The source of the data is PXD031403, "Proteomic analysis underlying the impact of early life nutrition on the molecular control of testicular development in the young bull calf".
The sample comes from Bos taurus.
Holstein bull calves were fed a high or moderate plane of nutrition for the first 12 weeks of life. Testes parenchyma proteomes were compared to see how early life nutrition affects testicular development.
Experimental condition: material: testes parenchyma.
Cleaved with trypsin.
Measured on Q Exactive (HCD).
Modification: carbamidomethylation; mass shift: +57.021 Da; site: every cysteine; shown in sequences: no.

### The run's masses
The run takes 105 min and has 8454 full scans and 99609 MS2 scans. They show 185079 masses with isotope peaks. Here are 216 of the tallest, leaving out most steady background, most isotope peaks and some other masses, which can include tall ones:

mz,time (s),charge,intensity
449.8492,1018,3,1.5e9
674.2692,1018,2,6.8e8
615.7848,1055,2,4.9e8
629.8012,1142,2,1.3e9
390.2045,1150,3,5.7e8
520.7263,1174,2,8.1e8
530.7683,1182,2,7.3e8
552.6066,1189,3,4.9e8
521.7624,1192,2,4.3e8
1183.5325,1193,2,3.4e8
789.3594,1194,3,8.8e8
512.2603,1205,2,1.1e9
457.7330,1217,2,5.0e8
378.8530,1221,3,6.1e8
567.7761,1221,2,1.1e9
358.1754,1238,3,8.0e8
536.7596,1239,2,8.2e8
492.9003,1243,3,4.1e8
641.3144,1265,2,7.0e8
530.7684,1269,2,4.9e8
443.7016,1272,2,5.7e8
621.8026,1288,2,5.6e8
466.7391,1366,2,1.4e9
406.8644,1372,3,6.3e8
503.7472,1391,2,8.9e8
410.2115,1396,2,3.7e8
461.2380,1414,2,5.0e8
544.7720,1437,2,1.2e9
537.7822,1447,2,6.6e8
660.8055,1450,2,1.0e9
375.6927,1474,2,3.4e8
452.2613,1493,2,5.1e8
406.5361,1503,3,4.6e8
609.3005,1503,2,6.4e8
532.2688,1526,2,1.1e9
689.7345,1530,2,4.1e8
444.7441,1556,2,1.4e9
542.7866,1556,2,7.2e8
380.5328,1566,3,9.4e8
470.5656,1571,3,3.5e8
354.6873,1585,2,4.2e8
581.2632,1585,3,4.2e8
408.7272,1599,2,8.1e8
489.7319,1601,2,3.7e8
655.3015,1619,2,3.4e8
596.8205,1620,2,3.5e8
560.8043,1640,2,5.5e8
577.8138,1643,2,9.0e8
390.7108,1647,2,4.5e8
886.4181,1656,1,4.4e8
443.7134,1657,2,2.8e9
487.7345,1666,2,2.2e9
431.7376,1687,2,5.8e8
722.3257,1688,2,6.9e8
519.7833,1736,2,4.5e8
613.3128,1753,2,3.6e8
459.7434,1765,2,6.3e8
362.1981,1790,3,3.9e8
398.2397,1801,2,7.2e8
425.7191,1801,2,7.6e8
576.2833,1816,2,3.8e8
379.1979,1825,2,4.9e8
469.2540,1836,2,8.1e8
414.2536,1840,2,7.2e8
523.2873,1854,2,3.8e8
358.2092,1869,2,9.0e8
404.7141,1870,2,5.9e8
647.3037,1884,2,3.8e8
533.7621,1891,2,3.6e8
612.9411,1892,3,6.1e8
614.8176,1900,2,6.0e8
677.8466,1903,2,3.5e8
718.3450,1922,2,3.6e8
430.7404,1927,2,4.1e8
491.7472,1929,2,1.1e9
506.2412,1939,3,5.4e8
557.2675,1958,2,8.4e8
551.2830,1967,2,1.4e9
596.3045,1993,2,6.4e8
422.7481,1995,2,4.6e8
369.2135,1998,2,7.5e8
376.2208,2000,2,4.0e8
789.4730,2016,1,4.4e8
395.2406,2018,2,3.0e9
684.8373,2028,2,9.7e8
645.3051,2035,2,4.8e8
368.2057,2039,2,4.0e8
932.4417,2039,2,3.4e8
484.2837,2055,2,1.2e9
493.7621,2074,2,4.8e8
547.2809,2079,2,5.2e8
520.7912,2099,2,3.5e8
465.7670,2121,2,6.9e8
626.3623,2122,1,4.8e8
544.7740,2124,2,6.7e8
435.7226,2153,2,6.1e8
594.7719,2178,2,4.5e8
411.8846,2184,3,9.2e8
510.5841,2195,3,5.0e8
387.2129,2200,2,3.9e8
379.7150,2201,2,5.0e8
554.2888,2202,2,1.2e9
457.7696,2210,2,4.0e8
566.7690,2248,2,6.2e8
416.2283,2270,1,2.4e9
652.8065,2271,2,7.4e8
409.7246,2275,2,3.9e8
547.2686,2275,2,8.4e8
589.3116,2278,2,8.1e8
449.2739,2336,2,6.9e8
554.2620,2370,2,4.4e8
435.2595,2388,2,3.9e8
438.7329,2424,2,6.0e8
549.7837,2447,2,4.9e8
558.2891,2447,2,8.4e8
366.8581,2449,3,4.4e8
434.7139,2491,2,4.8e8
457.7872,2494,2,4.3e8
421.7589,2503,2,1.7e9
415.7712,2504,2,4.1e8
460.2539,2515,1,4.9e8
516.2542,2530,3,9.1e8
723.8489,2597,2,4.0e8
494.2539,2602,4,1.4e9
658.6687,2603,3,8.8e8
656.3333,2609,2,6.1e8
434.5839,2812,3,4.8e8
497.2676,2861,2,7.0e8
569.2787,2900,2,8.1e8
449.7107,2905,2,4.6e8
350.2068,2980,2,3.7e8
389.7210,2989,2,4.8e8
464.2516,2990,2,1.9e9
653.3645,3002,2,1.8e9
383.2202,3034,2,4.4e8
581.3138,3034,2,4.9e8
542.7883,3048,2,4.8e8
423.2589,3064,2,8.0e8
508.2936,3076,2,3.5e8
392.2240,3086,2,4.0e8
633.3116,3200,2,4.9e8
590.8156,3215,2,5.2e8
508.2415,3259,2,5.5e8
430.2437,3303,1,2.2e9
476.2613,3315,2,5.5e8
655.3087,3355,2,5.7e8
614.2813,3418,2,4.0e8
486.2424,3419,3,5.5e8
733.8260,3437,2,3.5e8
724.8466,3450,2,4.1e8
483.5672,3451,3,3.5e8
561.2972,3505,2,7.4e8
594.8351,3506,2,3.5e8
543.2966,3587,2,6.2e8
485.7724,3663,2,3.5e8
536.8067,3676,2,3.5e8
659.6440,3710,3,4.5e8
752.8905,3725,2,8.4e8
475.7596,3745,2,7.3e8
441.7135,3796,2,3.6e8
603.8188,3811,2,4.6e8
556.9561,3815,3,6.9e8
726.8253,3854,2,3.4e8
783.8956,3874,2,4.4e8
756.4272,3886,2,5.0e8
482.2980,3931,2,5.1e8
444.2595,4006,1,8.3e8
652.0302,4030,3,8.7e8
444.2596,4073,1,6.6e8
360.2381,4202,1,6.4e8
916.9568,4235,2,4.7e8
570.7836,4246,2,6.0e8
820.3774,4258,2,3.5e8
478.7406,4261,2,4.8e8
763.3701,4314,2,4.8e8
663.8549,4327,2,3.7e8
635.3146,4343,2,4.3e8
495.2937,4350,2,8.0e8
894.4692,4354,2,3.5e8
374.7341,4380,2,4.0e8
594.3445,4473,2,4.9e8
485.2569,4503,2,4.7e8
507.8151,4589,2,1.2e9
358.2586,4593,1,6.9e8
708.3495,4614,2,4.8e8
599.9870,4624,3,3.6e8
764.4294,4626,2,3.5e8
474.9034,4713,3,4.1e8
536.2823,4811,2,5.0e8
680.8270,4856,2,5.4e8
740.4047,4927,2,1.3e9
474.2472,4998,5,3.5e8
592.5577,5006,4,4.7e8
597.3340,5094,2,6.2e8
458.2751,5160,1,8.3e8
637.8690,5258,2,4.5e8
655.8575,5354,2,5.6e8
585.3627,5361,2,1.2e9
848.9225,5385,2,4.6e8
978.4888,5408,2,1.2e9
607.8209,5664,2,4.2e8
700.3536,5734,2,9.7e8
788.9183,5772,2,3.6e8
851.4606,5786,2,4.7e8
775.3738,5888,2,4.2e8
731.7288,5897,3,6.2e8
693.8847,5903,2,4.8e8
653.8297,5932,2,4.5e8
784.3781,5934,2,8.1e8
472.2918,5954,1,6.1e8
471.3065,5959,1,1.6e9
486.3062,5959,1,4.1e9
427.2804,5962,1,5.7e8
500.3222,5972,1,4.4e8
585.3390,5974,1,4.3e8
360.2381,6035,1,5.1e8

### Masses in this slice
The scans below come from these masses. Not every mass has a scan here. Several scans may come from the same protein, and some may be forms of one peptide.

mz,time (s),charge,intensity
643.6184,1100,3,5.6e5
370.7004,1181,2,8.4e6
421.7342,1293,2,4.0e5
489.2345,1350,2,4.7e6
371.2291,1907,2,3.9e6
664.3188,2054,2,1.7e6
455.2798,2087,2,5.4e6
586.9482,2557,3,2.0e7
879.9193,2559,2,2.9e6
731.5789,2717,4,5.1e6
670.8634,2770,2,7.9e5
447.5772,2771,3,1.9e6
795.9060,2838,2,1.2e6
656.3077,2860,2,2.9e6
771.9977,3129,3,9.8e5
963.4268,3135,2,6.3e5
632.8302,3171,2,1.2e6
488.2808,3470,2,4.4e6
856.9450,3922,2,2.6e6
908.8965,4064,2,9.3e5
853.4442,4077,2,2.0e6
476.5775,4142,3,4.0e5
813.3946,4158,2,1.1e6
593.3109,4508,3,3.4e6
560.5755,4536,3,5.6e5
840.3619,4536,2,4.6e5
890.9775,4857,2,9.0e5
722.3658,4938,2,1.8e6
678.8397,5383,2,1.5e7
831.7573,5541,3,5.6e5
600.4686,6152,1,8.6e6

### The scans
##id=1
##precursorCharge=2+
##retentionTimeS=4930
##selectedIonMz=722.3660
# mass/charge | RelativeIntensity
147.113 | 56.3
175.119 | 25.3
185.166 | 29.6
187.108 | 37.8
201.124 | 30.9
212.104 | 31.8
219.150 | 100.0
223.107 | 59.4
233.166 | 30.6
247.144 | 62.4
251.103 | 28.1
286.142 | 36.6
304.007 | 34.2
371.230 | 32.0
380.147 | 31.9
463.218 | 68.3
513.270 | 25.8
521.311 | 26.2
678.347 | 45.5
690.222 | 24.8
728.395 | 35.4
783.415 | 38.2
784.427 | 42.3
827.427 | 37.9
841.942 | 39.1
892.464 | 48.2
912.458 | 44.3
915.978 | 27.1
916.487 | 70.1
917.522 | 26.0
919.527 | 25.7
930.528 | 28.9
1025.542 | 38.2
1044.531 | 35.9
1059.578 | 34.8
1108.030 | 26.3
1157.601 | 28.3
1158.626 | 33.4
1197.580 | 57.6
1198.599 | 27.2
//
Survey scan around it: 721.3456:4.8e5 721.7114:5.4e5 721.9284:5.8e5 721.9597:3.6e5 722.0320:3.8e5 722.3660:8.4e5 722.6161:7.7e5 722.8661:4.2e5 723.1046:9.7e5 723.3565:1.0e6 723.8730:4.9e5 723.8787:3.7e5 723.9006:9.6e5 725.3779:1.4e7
Peak annotations:
mz,ion
219.150,a2
247.144,b2
1197.580,y10
147.113,y1
912.458,y7
1025.542,y8
783.415,y6
286.142,GDI internal
513.270,y8 2+
Proposed peptide: VFGDIEYCSIIK - highly likely, 90%

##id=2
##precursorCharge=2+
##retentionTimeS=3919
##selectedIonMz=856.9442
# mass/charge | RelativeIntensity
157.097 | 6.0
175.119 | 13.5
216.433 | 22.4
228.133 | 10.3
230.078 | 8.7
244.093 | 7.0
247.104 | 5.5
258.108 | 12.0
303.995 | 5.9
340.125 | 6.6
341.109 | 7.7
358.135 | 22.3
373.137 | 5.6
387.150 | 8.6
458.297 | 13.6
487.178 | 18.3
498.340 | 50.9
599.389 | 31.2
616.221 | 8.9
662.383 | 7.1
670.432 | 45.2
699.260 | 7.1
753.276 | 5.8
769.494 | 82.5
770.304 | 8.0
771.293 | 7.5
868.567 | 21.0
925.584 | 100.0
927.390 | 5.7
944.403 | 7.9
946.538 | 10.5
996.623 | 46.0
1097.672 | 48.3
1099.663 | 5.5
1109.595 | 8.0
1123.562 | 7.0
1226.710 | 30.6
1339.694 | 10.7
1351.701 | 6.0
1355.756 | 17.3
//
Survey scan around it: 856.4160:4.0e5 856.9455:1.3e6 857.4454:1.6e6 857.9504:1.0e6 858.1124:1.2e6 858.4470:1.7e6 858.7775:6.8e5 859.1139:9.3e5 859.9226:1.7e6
Peak annotations:
mz,ion
925.584,y9
769.494,y7
498.340,y4
1097.672,y11
996.623,y10
670.432,y6
599.389,y5
1226.710,y12
358.135,b3
868.567,y8
487.178,b4
1355.756,y13
175.119,y1
258.108,QE internal
228.133,AGV internal
616.221,b5
230.078,b2
387.150,QEE internal
770.304,b7-H2O
944.403,b9
341.109,b3-NH3
699.260,b6-H2O
244.093,DQ internal
340.125,b3-H2O
157.097,GV internal
373.137,DQE internal
Proposed peptide: NDQEETAGVVATPLIR - almost certain, 99%

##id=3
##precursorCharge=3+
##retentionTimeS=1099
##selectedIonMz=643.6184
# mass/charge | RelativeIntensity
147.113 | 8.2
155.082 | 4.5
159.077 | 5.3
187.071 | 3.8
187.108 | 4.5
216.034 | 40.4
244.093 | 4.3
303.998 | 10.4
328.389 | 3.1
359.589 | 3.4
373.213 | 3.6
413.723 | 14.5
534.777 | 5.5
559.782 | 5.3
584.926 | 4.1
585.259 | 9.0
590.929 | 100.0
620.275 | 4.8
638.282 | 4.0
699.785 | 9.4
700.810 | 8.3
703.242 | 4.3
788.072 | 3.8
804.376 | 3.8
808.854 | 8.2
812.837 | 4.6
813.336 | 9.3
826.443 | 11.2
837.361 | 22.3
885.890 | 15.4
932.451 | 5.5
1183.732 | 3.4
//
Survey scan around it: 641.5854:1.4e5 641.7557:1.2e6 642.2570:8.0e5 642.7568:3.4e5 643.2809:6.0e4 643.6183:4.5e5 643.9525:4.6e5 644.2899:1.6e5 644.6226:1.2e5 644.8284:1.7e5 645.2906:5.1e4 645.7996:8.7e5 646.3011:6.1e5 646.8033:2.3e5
Peak annotations:
mz,ion
590.929,y16 3+
837.361,y15 2+
885.890,y16 2+
700.810,y12 2+
147.113,y1
808.854,y14 2+
534.777,y9 2+
159.077,b2
187.108,y3 2+
373.213,y3
Proposed peptide: ASPGSECGDEAQRPNPEK - highly likely, 90%

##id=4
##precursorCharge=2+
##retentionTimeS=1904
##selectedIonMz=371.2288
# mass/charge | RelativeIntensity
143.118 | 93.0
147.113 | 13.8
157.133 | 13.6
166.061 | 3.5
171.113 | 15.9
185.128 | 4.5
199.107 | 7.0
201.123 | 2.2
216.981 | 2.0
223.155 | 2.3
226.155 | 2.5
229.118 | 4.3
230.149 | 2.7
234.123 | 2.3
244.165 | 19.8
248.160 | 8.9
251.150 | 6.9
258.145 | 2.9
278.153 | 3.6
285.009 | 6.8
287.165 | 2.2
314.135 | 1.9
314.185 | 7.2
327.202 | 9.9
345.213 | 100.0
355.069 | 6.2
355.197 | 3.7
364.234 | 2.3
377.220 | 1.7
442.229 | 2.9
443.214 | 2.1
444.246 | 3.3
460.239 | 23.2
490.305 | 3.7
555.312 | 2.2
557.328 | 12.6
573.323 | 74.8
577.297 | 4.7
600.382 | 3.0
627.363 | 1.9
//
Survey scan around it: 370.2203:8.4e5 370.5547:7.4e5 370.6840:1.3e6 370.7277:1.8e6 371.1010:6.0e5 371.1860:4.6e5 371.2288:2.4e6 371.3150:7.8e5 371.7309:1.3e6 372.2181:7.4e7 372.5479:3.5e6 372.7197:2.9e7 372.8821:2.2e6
Peak annotations:
mz,ion
244.165,y2
147.113,y1
157.133,a2
557.328,y5
185.128,b2
355.197,y3-H2O
444.246,y4
226.155,y2-H2O
Proposed peptide: AILAEPK - highly likely, 95%

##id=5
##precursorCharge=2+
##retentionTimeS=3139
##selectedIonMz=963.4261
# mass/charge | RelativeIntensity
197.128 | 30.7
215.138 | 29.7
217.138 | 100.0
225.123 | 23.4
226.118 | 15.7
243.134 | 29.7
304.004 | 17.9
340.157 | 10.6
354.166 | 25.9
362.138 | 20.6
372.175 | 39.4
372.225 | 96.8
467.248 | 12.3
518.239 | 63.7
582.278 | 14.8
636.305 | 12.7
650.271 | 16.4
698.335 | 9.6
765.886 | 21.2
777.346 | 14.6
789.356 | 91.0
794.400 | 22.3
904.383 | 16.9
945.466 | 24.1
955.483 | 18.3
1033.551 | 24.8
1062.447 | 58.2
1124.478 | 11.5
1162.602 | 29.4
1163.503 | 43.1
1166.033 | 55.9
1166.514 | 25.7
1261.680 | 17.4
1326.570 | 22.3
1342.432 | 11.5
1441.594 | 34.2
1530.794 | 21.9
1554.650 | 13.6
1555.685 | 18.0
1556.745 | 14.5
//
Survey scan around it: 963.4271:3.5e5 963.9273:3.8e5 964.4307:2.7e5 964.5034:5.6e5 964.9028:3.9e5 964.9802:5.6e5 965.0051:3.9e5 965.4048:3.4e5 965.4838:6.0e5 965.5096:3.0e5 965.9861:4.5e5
Peak annotations:
mz,ion
789.356,y7
518.239,y4
1062.447,y10
1163.503,y11
372.175,b3
1441.594,y13
243.134,b2
215.138,a2
354.166,b3-H2O
225.123,b2-H2O
1326.570,y12
904.383,y8
582.278,b5-H2O
1554.650,y14
467.248,b4-H2O
Proposed peptide: EIEIDYTGTDPSSPCNK - almost certain, 99%

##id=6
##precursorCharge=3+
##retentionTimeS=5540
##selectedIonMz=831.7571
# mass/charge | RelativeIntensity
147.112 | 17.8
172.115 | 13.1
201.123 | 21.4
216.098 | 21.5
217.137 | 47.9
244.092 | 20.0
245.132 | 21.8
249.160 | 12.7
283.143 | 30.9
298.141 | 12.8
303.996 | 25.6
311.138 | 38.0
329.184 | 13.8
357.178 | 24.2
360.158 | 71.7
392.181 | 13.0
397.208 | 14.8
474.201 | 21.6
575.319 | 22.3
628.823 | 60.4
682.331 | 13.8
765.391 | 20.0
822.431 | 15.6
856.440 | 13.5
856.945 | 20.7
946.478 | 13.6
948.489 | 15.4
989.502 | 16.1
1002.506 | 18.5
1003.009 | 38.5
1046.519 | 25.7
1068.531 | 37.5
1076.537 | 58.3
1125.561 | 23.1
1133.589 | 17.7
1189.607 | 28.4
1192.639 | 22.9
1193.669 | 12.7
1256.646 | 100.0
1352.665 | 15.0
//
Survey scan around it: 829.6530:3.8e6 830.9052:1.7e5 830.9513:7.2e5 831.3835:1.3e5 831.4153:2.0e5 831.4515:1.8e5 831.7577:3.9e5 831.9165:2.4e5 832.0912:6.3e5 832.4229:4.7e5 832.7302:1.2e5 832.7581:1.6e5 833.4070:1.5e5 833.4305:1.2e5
Peak annotations:
mz,ion
1256.646,y11
360.158,b3
628.823,y11 2+
217.137,a2
1003.009,y18-NH3 2+ M+1
1046.519,y9
1192.639,y11-CH4SO
575.319,y5
245.132,b2
216.098,SQ internal
201.123,IS internal
765.391,y14 2+
1002.506,y18-NH3 2+
147.112,y1
329.184,SQI internal
682.331,PIGYNH internal
946.478,b8-H2O
392.181,DLY internal
Proposed peptide: MLDLYSQISSVPIGYNHPALM[Oxidation]K - highly likely, 90%

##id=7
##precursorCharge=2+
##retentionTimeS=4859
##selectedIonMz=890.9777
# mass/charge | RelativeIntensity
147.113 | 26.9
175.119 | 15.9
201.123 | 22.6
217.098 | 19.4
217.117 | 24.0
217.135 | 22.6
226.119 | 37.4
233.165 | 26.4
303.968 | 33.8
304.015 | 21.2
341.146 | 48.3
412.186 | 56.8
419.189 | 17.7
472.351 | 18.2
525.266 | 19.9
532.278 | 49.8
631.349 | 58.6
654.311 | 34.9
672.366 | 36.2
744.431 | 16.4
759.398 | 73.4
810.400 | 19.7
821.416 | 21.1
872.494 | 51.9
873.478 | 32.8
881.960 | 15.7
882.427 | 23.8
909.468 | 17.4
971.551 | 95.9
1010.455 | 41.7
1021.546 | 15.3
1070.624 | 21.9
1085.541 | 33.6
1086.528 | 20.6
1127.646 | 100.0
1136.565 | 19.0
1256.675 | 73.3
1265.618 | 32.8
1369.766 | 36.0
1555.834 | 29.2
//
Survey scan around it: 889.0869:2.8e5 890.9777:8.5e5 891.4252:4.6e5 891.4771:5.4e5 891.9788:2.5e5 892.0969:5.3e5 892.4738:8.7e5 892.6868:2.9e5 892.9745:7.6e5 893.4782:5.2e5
Peak annotations:
mz,ion
1127.646,y11
971.551,y9
759.398,y7
1256.675,y12
412.186,b4
872.494,y8
341.146,b3
226.119,b2
672.366,y6
1369.766,y13
654.311,b6
1555.834,y15
201.123,LS internal
1070.624,y10
525.266,b5
810.400,b8
909.468,b9
175.119,y1
881.960,precursor-H2O 2+
Proposed peptide: PQDALEGVVLSPSLEAR - almost certain, 99%

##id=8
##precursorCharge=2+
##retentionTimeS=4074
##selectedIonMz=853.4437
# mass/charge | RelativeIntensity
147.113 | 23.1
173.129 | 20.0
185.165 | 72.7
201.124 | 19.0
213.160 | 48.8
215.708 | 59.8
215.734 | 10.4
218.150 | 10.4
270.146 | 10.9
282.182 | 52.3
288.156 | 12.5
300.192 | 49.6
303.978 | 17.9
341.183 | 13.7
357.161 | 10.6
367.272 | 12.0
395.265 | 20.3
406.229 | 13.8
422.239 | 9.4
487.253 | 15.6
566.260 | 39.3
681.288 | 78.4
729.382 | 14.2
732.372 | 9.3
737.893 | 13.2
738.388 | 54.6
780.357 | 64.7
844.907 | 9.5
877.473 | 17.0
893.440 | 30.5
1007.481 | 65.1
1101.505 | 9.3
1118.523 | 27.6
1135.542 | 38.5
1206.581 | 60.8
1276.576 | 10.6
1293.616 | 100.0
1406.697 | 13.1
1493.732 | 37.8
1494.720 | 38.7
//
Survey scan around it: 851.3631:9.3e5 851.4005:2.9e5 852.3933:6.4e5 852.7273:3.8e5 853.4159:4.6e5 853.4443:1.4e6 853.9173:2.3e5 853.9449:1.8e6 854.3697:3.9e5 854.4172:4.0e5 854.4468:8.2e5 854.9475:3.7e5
Peak annotations:
mz,ion
1293.616,y12
681.288,y6
185.165,a2
1007.481,y9
780.357,y7
1206.581,y11
282.182,b3-H2O
300.192,b3
213.160,b2
566.260,y5
1135.542,y10
1493.732,y14
893.440,y8
1118.523,y10-NH3
147.113,y1
395.265,b4-H2O
201.124,y2-NH3
406.229,y4
1406.697,y13
288.156,SLS internal
270.146,SLS-H2O internal
1276.576,y12-NH3
218.150,y2
Proposed peptide: LVSLSAQNLVDCSTAK - almost certain, 99%

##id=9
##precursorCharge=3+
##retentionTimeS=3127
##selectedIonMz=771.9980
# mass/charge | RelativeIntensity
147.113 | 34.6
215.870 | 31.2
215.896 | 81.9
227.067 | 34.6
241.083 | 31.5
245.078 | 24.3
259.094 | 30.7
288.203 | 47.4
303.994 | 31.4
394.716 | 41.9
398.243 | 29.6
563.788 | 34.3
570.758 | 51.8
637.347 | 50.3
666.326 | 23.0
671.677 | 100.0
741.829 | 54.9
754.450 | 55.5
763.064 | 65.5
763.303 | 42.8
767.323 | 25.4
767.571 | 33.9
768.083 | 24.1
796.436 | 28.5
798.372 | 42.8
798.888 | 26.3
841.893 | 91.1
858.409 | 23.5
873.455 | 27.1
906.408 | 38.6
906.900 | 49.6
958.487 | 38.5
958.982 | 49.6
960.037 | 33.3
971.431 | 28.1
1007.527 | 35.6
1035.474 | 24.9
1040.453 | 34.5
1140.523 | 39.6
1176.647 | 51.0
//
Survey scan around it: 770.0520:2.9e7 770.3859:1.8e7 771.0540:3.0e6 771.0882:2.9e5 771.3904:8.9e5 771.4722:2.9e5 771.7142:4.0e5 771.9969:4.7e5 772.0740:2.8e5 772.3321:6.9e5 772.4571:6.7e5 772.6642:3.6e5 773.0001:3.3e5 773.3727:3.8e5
Peak annotations:
mz,ion
841.893,y15 2+
741.829,y13 2+
570.758,y10 2+
798.372,y14 2+
1140.523,y10
906.408,y16 2+
227.067,b2-H2O
147.113,y1
1035.474,y18 2+
245.078,b2
Proposed peptide: EDEEESLNEVGYDDIGGCRK - highly likely, 90%

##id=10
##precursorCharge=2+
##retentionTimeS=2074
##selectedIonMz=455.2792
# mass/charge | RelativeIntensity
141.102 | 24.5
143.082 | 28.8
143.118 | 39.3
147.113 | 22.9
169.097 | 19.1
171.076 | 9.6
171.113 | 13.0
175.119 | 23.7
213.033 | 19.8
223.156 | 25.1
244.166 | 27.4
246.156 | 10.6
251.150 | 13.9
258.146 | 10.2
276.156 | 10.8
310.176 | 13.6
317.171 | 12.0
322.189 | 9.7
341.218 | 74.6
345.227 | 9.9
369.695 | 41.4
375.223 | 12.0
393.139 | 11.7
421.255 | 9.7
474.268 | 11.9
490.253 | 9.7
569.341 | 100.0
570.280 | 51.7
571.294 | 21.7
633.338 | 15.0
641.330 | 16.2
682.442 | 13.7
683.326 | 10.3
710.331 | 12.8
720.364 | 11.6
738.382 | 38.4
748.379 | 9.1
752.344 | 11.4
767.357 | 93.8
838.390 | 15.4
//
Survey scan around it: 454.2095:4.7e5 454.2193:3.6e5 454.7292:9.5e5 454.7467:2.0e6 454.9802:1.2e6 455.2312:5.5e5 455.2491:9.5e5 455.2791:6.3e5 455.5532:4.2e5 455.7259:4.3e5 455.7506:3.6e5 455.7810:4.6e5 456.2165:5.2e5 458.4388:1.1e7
Peak annotations:
mz,ion
569.341,b5
341.218,y3
244.166,y2
147.113,y1
Proposed peptide: ERLGLPPK - highly likely, 90%

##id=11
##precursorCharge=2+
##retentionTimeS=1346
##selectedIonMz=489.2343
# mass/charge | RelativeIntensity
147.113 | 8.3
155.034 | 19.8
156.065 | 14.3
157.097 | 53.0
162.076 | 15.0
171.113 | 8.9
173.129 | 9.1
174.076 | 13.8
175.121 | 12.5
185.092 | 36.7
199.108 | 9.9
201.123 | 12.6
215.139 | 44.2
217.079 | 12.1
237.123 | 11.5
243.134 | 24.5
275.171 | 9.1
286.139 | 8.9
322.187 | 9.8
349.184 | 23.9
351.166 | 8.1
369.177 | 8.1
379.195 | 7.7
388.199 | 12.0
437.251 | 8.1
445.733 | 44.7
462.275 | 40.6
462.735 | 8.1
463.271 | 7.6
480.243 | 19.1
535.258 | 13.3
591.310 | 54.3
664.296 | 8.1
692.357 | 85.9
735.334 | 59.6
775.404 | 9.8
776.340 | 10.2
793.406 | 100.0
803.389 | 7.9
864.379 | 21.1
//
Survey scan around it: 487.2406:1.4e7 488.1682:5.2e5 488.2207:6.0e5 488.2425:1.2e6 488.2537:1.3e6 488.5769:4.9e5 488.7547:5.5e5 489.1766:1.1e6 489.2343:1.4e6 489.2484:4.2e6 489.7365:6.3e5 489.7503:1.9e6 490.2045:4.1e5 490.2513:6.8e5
Peak annotations:
mz,ion
735.334,y6
215.139,a2
243.134,b2
864.379,y7
535.258,y4
275.171,y2
147.113,y1
664.296,y5
Proposed peptide: LEAEMEQK - almost certain, 99%

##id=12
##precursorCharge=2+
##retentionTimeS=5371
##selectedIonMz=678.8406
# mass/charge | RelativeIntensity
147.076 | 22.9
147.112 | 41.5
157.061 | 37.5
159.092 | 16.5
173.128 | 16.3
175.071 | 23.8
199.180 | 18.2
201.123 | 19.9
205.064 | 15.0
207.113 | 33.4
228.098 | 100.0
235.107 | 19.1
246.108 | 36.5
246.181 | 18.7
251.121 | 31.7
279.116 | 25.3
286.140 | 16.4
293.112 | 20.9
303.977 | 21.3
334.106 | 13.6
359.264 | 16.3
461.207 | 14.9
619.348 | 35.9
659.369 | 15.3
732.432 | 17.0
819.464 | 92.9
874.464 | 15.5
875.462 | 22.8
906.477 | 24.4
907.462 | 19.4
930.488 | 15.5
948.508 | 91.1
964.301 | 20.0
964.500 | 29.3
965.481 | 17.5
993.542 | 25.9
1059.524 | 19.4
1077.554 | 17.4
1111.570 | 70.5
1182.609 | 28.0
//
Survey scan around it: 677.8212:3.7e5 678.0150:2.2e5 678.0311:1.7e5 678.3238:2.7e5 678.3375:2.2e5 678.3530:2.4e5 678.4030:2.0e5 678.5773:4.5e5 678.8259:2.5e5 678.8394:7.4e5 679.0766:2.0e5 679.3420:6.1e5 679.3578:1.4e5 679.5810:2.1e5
Peak annotations:
mz,ion
228.098,b3-H2O
819.464,y7
948.508,y8
1111.570,y9
147.112,y1
157.061,b2-H2O
246.108,b3
619.348,y5
207.113,AY-CO internal
1182.609,y10
175.071,b2
147.076,a2
293.112,YE internal
201.123,SL internal
235.107,AY internal
246.181,y2
732.432,y6
359.264,y3
173.128,SL-CO internal
930.488,y8-H2O
461.207,ESLM internal
Proposed peptide: SSAYESLMEIVK - almost certain, 99%

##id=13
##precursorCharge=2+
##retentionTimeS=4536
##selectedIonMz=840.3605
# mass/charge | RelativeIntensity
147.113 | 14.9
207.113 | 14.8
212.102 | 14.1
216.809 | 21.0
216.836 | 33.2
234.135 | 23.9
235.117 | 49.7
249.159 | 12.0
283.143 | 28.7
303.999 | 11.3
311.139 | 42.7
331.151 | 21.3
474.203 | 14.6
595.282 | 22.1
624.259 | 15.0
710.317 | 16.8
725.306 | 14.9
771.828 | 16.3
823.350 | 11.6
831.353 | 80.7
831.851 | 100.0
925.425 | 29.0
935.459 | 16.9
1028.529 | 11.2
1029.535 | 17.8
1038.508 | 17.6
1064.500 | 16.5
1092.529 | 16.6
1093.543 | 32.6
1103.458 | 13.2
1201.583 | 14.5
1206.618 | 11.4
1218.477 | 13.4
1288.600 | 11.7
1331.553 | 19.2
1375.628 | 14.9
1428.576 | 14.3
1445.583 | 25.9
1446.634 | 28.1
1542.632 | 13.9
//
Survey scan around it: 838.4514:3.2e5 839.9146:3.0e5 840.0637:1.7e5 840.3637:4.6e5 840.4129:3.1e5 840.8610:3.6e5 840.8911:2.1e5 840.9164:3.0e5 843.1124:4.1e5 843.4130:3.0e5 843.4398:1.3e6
Peak annotations:
mz,ion
831.851,precursor-NH3 2+
831.353,precursor-H2O 2+
235.117,b2
1445.583,y12
595.282,y5
331.151,b3-H2O
1331.553,y11
710.317,y6
771.828,y13 2+
474.203,NLDM internal
1428.576,y12-NH3
212.102,PN internal
1542.632,y13
1218.477,y10
1103.458,y9
Proposed peptide: HPNLDMFDDFSEGR - almost certain, 99%

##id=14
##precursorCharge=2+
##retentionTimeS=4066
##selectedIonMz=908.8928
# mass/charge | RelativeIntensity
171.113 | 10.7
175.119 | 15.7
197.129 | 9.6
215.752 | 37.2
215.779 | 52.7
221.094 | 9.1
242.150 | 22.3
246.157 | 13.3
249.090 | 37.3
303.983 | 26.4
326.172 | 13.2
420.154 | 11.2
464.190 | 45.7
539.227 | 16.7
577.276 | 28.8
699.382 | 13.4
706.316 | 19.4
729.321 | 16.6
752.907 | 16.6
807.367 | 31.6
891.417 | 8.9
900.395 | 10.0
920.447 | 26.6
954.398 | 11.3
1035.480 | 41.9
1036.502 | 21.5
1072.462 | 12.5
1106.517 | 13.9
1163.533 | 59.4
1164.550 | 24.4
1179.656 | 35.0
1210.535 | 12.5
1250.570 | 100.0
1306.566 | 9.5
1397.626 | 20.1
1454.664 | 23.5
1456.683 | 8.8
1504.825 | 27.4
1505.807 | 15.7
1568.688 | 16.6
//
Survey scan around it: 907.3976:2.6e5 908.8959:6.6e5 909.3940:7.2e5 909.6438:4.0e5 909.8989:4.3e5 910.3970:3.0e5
Peak annotations:
mz,ion
1250.570,y11
1163.533,y10
464.190,y3
1035.480,y8
249.090,b2
807.367,y6
577.276,y4
920.447,y7
1454.664,y13
1397.626,y12
706.316,y5
1568.688,y14
175.119,y1
1106.517,y9
420.154,b4
221.094,a2
Proposed peptide: M[Oxidation]TNGFSGADLTEICQ[Deamidated]R - almost certain, 99%

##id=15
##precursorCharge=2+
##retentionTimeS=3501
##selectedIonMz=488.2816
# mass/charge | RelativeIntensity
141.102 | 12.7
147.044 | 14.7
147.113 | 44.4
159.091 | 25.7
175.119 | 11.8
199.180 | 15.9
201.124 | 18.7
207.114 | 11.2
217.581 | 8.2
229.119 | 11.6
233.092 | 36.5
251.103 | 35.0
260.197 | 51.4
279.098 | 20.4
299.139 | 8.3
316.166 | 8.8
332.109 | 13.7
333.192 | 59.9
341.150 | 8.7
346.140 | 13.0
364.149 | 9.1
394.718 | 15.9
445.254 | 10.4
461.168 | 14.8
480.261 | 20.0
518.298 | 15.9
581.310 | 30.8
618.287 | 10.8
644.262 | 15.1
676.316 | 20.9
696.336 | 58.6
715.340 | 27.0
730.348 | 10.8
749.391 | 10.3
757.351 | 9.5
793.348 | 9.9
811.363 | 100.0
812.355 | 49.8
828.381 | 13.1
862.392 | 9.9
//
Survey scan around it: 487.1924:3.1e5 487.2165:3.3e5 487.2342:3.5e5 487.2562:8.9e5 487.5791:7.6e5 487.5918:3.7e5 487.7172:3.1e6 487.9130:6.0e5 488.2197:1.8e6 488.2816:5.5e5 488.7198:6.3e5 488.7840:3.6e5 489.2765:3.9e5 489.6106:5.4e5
Peak annotations:
mz,ion
260.197,y2
147.113,y1
199.180,a2
749.391,y6
Proposed peptide: LLM[Oxidation]DINLK - highly likely, 90%

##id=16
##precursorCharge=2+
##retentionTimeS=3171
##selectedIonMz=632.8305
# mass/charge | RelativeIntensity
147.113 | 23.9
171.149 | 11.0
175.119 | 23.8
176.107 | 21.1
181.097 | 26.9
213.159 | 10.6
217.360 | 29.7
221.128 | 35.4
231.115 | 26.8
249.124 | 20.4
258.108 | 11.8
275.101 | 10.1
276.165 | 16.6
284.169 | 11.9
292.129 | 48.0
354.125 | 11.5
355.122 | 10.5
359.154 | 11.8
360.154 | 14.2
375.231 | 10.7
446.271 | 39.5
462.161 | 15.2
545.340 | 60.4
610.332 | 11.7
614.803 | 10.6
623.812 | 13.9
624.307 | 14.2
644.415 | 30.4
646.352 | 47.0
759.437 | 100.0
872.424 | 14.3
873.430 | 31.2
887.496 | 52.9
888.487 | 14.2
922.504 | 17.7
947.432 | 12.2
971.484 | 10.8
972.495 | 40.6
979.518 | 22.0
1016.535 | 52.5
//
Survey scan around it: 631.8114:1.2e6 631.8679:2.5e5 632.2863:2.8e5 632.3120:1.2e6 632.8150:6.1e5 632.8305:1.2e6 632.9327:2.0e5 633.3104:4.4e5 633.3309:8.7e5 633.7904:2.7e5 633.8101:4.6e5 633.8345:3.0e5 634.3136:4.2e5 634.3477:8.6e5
Peak annotations:
mz,ion
759.437,y7
545.340,y5
887.496,y8
1016.535,y9
446.271,y4
221.128,a2
644.415,y6
231.115,b2-H2O
175.119,y1
249.124,b2
276.165,y2
872.424,b8-H2O
360.154,b3-H2O
258.108,EQ internal
359.154,TEQ internal
971.484,b9-H2O
375.231,y3
Proposed peptide: FTEQDVVAVTR - almost certain, 99%

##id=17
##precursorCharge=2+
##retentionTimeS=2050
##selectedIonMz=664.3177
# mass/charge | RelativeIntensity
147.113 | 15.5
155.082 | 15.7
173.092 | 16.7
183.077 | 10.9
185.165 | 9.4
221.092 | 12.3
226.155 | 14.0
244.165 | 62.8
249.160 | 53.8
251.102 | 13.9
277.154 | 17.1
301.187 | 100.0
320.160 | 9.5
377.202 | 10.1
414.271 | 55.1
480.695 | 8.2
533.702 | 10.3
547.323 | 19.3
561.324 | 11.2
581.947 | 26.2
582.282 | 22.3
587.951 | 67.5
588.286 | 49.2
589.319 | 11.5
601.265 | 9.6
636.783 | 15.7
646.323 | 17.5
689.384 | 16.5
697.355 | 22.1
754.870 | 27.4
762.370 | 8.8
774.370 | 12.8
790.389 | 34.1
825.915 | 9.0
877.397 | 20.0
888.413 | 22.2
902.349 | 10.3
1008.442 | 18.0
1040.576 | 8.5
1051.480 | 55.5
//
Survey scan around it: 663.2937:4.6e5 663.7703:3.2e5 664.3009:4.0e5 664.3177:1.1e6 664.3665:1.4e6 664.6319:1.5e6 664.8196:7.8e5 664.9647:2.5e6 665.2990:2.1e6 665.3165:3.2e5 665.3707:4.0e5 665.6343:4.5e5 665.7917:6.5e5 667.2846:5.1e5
Peak annotations:
mz,ion
1051.480,y8
249.160,a2
888.413,y7
646.323,y5
277.154,b2
774.370,y6
Proposed peptide: YIYNQEENVR - highly likely, 90%

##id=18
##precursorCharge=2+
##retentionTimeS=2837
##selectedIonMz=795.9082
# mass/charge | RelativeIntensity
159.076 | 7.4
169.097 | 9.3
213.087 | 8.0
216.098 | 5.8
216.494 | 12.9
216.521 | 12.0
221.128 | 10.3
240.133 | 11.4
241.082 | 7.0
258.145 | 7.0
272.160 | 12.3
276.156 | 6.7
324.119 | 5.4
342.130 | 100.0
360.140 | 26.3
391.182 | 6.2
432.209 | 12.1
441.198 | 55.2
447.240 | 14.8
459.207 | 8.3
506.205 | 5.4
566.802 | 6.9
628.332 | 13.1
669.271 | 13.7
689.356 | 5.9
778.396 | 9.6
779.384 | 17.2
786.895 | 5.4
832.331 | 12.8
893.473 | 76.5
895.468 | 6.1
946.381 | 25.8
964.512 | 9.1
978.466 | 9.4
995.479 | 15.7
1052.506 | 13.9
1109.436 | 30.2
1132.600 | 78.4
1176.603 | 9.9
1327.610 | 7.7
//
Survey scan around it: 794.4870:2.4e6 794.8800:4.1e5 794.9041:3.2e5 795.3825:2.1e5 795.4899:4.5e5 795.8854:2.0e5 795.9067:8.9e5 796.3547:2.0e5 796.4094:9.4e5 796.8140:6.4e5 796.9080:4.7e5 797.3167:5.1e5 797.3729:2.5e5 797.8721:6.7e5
Peak annotations:
mz,ion
342.130,b3-H2O
1132.600,y12
893.473,y9
441.198,b4-H2O
360.140,b3
447.240,y9 2+
628.332,y6
240.133,PAA internal
169.097,PA internal
964.512,y10
459.207,b4
241.082,b2-H2O
258.145,y2-H2O
566.802,y12 2+
276.156,y2
786.895,precursor-H2O 2+
Proposed peptide: [Acetyl]-SETVPAAPPAPSPAEK - highly likely, 90%

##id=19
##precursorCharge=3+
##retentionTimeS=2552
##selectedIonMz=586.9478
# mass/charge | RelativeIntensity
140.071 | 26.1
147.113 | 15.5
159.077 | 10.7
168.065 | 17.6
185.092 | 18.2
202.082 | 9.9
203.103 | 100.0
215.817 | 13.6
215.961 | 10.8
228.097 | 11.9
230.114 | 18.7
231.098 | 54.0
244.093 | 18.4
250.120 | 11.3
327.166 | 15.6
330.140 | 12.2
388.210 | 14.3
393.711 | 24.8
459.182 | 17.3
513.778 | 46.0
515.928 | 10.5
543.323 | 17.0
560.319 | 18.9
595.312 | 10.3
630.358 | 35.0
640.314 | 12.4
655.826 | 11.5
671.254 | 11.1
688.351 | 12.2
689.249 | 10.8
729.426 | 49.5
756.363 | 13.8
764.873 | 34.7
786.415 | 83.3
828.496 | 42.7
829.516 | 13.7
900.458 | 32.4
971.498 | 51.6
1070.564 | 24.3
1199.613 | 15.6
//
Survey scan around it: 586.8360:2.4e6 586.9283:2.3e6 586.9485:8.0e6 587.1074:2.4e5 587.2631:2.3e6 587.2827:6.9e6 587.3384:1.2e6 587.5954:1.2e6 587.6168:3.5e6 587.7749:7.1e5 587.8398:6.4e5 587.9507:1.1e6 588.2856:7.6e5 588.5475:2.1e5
Peak annotations:
mz,ion
203.103,a2
786.415,y6
231.098,b2
971.498,y8
764.873,y13 2+
900.458,y7
393.711,y6 2+
1070.564,y9
560.319,y4
459.182,ESNQ internal
1199.613,y10
147.113,y1
756.363,y13-NH3 2+
640.314,PEHYI internal
330.140,SNQ internal
655.826,y11-NH3 2+
202.082,SN internal
Proposed peptide: TESNQEVANPEHYIK - almost certain, 99%
Probable second peptide in the scan: ASSVVVSGTPIR/2 at m/z 586.84, with b2 159.077, y5 543.323, y6 630.358, y7 729.426, y8 828.496

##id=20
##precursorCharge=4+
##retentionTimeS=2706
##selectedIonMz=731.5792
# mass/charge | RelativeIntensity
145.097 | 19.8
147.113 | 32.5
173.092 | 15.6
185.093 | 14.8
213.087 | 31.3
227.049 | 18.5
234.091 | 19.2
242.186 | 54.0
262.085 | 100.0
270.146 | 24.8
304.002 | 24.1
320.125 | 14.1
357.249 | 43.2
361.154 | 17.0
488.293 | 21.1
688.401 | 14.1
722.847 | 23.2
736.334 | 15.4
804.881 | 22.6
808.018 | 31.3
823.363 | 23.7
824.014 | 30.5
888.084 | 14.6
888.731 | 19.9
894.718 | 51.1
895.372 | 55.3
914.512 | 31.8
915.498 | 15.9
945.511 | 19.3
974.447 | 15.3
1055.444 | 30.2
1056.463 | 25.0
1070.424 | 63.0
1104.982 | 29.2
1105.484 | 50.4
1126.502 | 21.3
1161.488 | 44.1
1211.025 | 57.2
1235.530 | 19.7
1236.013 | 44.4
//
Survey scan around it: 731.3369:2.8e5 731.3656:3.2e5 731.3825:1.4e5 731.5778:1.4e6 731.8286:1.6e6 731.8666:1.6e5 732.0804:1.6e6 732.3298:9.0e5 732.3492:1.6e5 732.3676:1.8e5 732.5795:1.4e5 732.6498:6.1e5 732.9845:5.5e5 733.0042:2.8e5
Peak annotations: -
Proposed peptide: no reliable match
Part of the spectrum fits: TADTQQETVMPLK/2 at m/z 731.37, with y1 147.113, b2 173.092, y3 357.249, y4 488.293, y6 688.401, y8 945.511, b9 974.447, b10 1105.484

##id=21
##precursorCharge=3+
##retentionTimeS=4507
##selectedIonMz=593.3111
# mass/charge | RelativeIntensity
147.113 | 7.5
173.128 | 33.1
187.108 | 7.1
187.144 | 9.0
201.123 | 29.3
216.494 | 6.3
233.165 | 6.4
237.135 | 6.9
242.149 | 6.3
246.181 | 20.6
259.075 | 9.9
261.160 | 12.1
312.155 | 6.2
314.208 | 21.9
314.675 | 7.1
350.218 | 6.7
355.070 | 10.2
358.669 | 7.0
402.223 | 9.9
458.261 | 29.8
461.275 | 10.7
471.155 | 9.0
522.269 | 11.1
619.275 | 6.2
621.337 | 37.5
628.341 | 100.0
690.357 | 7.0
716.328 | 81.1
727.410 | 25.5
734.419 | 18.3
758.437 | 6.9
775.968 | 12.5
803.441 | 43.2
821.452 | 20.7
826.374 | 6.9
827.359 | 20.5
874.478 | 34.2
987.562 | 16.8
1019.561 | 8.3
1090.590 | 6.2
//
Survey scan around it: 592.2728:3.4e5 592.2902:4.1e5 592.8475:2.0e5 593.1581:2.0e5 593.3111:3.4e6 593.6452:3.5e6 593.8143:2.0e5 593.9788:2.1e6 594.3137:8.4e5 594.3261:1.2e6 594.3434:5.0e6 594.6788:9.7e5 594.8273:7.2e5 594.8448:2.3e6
Peak annotations: -
Proposed peptide: unknown

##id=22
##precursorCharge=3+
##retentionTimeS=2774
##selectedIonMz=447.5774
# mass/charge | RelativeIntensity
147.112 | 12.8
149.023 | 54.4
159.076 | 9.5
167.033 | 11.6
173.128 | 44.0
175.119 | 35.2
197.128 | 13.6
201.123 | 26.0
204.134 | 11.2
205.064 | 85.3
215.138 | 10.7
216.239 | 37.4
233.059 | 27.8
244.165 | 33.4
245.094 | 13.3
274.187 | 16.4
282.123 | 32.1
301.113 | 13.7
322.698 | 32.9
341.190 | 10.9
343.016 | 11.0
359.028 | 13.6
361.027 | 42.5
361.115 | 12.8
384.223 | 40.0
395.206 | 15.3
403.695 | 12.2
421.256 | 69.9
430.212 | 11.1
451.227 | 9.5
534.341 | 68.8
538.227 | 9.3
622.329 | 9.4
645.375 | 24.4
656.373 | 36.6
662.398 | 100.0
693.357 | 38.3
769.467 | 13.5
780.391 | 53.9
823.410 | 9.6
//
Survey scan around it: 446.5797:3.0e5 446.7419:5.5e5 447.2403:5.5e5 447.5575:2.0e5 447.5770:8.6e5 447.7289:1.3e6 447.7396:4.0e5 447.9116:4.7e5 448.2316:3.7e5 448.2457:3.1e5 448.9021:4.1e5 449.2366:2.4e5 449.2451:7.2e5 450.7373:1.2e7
Peak annotations:
mz,ion
173.128,a2
656.373,y6
244.165,a3
201.123,b2
769.467,y7
147.112,y1
204.134,y2
341.190,y3
Proposed peptide: LSANDAITTLHGK - almost certain, 99%

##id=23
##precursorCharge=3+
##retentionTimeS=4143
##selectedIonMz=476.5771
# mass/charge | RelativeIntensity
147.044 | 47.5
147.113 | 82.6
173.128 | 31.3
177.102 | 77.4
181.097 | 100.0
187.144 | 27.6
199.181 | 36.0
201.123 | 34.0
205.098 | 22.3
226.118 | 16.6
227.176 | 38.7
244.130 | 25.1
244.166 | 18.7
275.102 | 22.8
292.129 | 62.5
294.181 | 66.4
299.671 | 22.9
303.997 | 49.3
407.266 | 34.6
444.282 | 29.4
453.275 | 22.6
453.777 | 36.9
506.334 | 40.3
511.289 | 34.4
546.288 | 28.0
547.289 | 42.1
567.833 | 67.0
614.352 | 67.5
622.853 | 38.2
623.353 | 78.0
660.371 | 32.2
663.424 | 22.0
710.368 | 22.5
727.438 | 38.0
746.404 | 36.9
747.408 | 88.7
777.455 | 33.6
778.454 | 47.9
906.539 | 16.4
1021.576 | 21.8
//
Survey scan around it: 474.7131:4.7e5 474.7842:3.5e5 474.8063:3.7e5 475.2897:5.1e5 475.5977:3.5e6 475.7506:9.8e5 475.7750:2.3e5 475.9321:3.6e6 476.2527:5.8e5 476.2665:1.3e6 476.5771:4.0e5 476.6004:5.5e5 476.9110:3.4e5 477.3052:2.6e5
Peak annotations:
mz,ion
147.113,y1
201.123,a2
444.282,y4
Proposed peptide: DLHFLEDNPSLK - about even, 60%

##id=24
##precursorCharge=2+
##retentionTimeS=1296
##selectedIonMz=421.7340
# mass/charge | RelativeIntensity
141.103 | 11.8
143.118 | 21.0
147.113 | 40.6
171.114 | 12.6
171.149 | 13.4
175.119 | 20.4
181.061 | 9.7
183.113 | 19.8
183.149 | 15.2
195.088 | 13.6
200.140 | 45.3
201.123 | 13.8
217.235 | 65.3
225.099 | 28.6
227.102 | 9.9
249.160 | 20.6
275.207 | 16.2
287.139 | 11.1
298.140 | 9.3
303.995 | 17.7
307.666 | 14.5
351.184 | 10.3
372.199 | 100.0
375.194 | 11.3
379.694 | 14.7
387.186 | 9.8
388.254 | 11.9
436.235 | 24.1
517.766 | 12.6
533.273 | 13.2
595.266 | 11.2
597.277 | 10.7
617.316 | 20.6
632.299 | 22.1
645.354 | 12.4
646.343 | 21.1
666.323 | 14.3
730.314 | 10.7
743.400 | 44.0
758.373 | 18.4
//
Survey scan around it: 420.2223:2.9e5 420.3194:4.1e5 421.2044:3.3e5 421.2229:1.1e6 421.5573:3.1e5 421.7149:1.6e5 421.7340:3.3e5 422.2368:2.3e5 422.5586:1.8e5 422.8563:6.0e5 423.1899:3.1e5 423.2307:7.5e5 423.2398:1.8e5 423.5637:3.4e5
Peak annotations:
mz,ion
372.199,y6 2+
743.400,y6
147.113,y1
646.343,y5
388.254,y3
Proposed peptide: VPEEIQK - highly likely, 90%

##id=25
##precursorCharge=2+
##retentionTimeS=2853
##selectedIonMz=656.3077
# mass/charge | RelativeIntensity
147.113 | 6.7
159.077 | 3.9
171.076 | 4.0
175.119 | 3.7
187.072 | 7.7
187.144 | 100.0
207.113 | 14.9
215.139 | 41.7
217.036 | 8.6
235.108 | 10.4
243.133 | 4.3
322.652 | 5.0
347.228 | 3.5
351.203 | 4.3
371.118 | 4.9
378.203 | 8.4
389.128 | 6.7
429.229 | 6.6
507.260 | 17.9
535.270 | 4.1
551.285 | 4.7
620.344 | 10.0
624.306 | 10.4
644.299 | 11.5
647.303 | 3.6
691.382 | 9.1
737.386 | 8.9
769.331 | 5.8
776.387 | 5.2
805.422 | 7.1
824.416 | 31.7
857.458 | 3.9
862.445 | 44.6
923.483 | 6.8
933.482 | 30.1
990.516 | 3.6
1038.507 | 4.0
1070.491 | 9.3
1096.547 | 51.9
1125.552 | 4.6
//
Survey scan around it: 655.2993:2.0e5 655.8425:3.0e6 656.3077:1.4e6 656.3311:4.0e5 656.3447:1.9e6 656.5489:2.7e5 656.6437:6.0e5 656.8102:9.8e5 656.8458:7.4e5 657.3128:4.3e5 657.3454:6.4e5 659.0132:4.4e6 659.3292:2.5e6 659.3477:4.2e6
Peak annotations:
mz,ion
824.416,y8
737.386,y7
187.072,b2
923.483,y9
389.128,b4
147.113,y1
371.118,b4-H2O
551.285,y5
1125.552,y11
351.203,y3
1038.507,y10
159.077,a2
647.303,precursor-H2O 2+
Proposed peptide: ADSDVSSVAEGFK - more likely than not, 75%

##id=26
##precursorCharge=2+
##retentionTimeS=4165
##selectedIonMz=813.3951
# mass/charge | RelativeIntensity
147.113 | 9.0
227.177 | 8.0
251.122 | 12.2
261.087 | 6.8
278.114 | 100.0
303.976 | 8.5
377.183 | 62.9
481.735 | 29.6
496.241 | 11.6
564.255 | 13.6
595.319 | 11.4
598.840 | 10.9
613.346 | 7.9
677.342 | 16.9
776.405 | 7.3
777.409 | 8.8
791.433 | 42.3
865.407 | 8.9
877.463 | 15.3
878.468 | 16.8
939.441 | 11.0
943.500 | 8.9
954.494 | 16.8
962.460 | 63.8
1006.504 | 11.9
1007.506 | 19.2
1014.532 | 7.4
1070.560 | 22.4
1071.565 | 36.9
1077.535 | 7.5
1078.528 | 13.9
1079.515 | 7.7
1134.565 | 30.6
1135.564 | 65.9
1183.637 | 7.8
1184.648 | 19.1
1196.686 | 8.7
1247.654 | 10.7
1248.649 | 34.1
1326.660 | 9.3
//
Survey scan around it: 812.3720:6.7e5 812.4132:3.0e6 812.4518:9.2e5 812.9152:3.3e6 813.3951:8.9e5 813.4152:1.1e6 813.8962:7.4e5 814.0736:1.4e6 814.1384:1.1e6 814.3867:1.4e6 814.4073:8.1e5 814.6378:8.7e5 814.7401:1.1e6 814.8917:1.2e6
Peak annotations:
mz,ion
791.433,y7
954.494,y8
1326.660,y12
147.113,y1
Proposed peptide: GGGQGDSLYPVGYLDK - highly likely, 90%
Probable second peptide in the scan: YNVLGAETVLNQM[Oxidation]R/2 at m/z 812.41, with b2 278.114, b3 377.183, y4 564.255, y5 677.342, y6 776.405, y7 877.463, y8 1006.504, y9 1077.535, y10 1134.565

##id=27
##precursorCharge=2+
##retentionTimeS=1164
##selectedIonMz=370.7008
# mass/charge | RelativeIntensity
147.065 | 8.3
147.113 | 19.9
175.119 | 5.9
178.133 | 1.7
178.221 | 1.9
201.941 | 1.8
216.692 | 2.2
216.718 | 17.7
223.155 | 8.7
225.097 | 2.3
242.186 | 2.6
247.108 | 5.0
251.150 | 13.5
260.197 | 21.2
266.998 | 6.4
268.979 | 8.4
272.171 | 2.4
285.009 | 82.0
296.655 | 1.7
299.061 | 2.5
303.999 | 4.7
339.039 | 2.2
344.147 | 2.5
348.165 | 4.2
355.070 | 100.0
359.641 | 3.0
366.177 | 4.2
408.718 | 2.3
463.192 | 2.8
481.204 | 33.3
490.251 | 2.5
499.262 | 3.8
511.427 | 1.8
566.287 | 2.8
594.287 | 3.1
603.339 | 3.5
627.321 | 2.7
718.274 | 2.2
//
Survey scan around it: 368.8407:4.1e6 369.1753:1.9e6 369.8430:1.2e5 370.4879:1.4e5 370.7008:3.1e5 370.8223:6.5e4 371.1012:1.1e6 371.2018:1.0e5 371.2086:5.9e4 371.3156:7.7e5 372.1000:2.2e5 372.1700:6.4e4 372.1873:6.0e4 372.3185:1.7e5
Peak annotations: -
Proposed peptide: not identified

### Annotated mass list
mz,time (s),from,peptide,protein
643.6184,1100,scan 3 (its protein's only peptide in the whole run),ASPGSECGDEAQRPNPEK,THEX1 (rests on one peptide)
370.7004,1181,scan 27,unknown,-
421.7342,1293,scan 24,VPEEIQK,VPS13C
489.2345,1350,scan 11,LEAEMEQK,OTUD6B
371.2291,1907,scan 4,AILAEPK,RBM45
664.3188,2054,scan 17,YIYNQEENVR,BoLA-DQB
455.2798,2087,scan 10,ERLGLPPK,EIF4E
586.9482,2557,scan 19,TESNQEVANPEHYIK,EIF4E
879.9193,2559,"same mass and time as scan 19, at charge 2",TESNQEVANPEHYIK,EIF4E
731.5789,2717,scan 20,unknown,-
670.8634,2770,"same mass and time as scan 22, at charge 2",LSANDAITTLHGK,RBM45
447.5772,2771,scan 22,LSANDAITTLHGK,RBM45
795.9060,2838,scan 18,[Acetyl]-SETVPAAPPAPSPAEK,a variant or close relative of H1-3
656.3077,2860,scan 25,ADSDVSSVAEGFK (uncertain),-
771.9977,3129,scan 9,EDEEESLNEVGYDDIGGCRK,VCP
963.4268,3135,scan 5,EIEIDYTGTDPSSPCNK,TMEM30A
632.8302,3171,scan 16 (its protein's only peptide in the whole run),FTEQDVVAVTR,GIMAP5 (rests on one peptide)
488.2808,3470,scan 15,LLM[Oxidation]DINLK,VPS13C
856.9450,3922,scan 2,NDQEETAGVVATPLIR,BoLA-DQB
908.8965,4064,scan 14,M[Oxidation]TNGFSGADLTEICQ[Deamidated]R,VCP
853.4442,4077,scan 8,LVSLSAQNLVDCSTAK,CTSS
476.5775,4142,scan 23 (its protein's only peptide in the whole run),DLHFLEDNPSLK (uncertain),"SIK2, if the peptide is right (rests on one peptide)"
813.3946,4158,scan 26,GGGQGDSLYPVGYLDK,EMC4
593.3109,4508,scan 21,unknown,-
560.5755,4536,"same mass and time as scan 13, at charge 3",HPNLDMFDDFSEGR,GATA4
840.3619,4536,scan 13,HPNLDMFDDFSEGR,GATA4
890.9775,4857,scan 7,PQDALEGVVLSPSLEAR,ATAD3
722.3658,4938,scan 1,VFGDIEYCSIIK,RBM45
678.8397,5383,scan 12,SSAYESLMEIVK,KPNB1
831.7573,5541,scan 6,MLDLYSQISSVPIGYNHPALM[Oxidation]K,ABAT
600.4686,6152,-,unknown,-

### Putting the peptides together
- Scans 1, 4 and 22: 3 peptides of RNA-binding protein 45 (RBM45, A0AAF6DMI1). These scans cover residues 241-252, 286-292 and 535-547 of its 573 residues.
- Scans 2 and 17: 2 peptides of BoLa class II histocompatibility antigen, DQB*0101 beta chain (BoLA-DQB, Q9TVC8). These scans cover residues 62-71 and 166-181 of its 261 residues.
- Scans 9 and 14: 2 peptides of Transitional endoplasmic reticulum ATPase (VCP, Q3ZBT1). These scans cover residues 192-211 and 678-693 of its 806 residues.
- Scans 10 and 19: 2 peptides of Eukaryotic translation initiation factor 4E (EIF4E, Q9N0T5). These scans cover residues 22-36 and 185-192 of its 217 residues.
- Scans 15 and 24: 2 peptides of Vacuolar protein sorting 13 homolog C (VPS13C, E1BPX1). These scans cover residues 421-427 and 1753-1760 of its 3753 residues.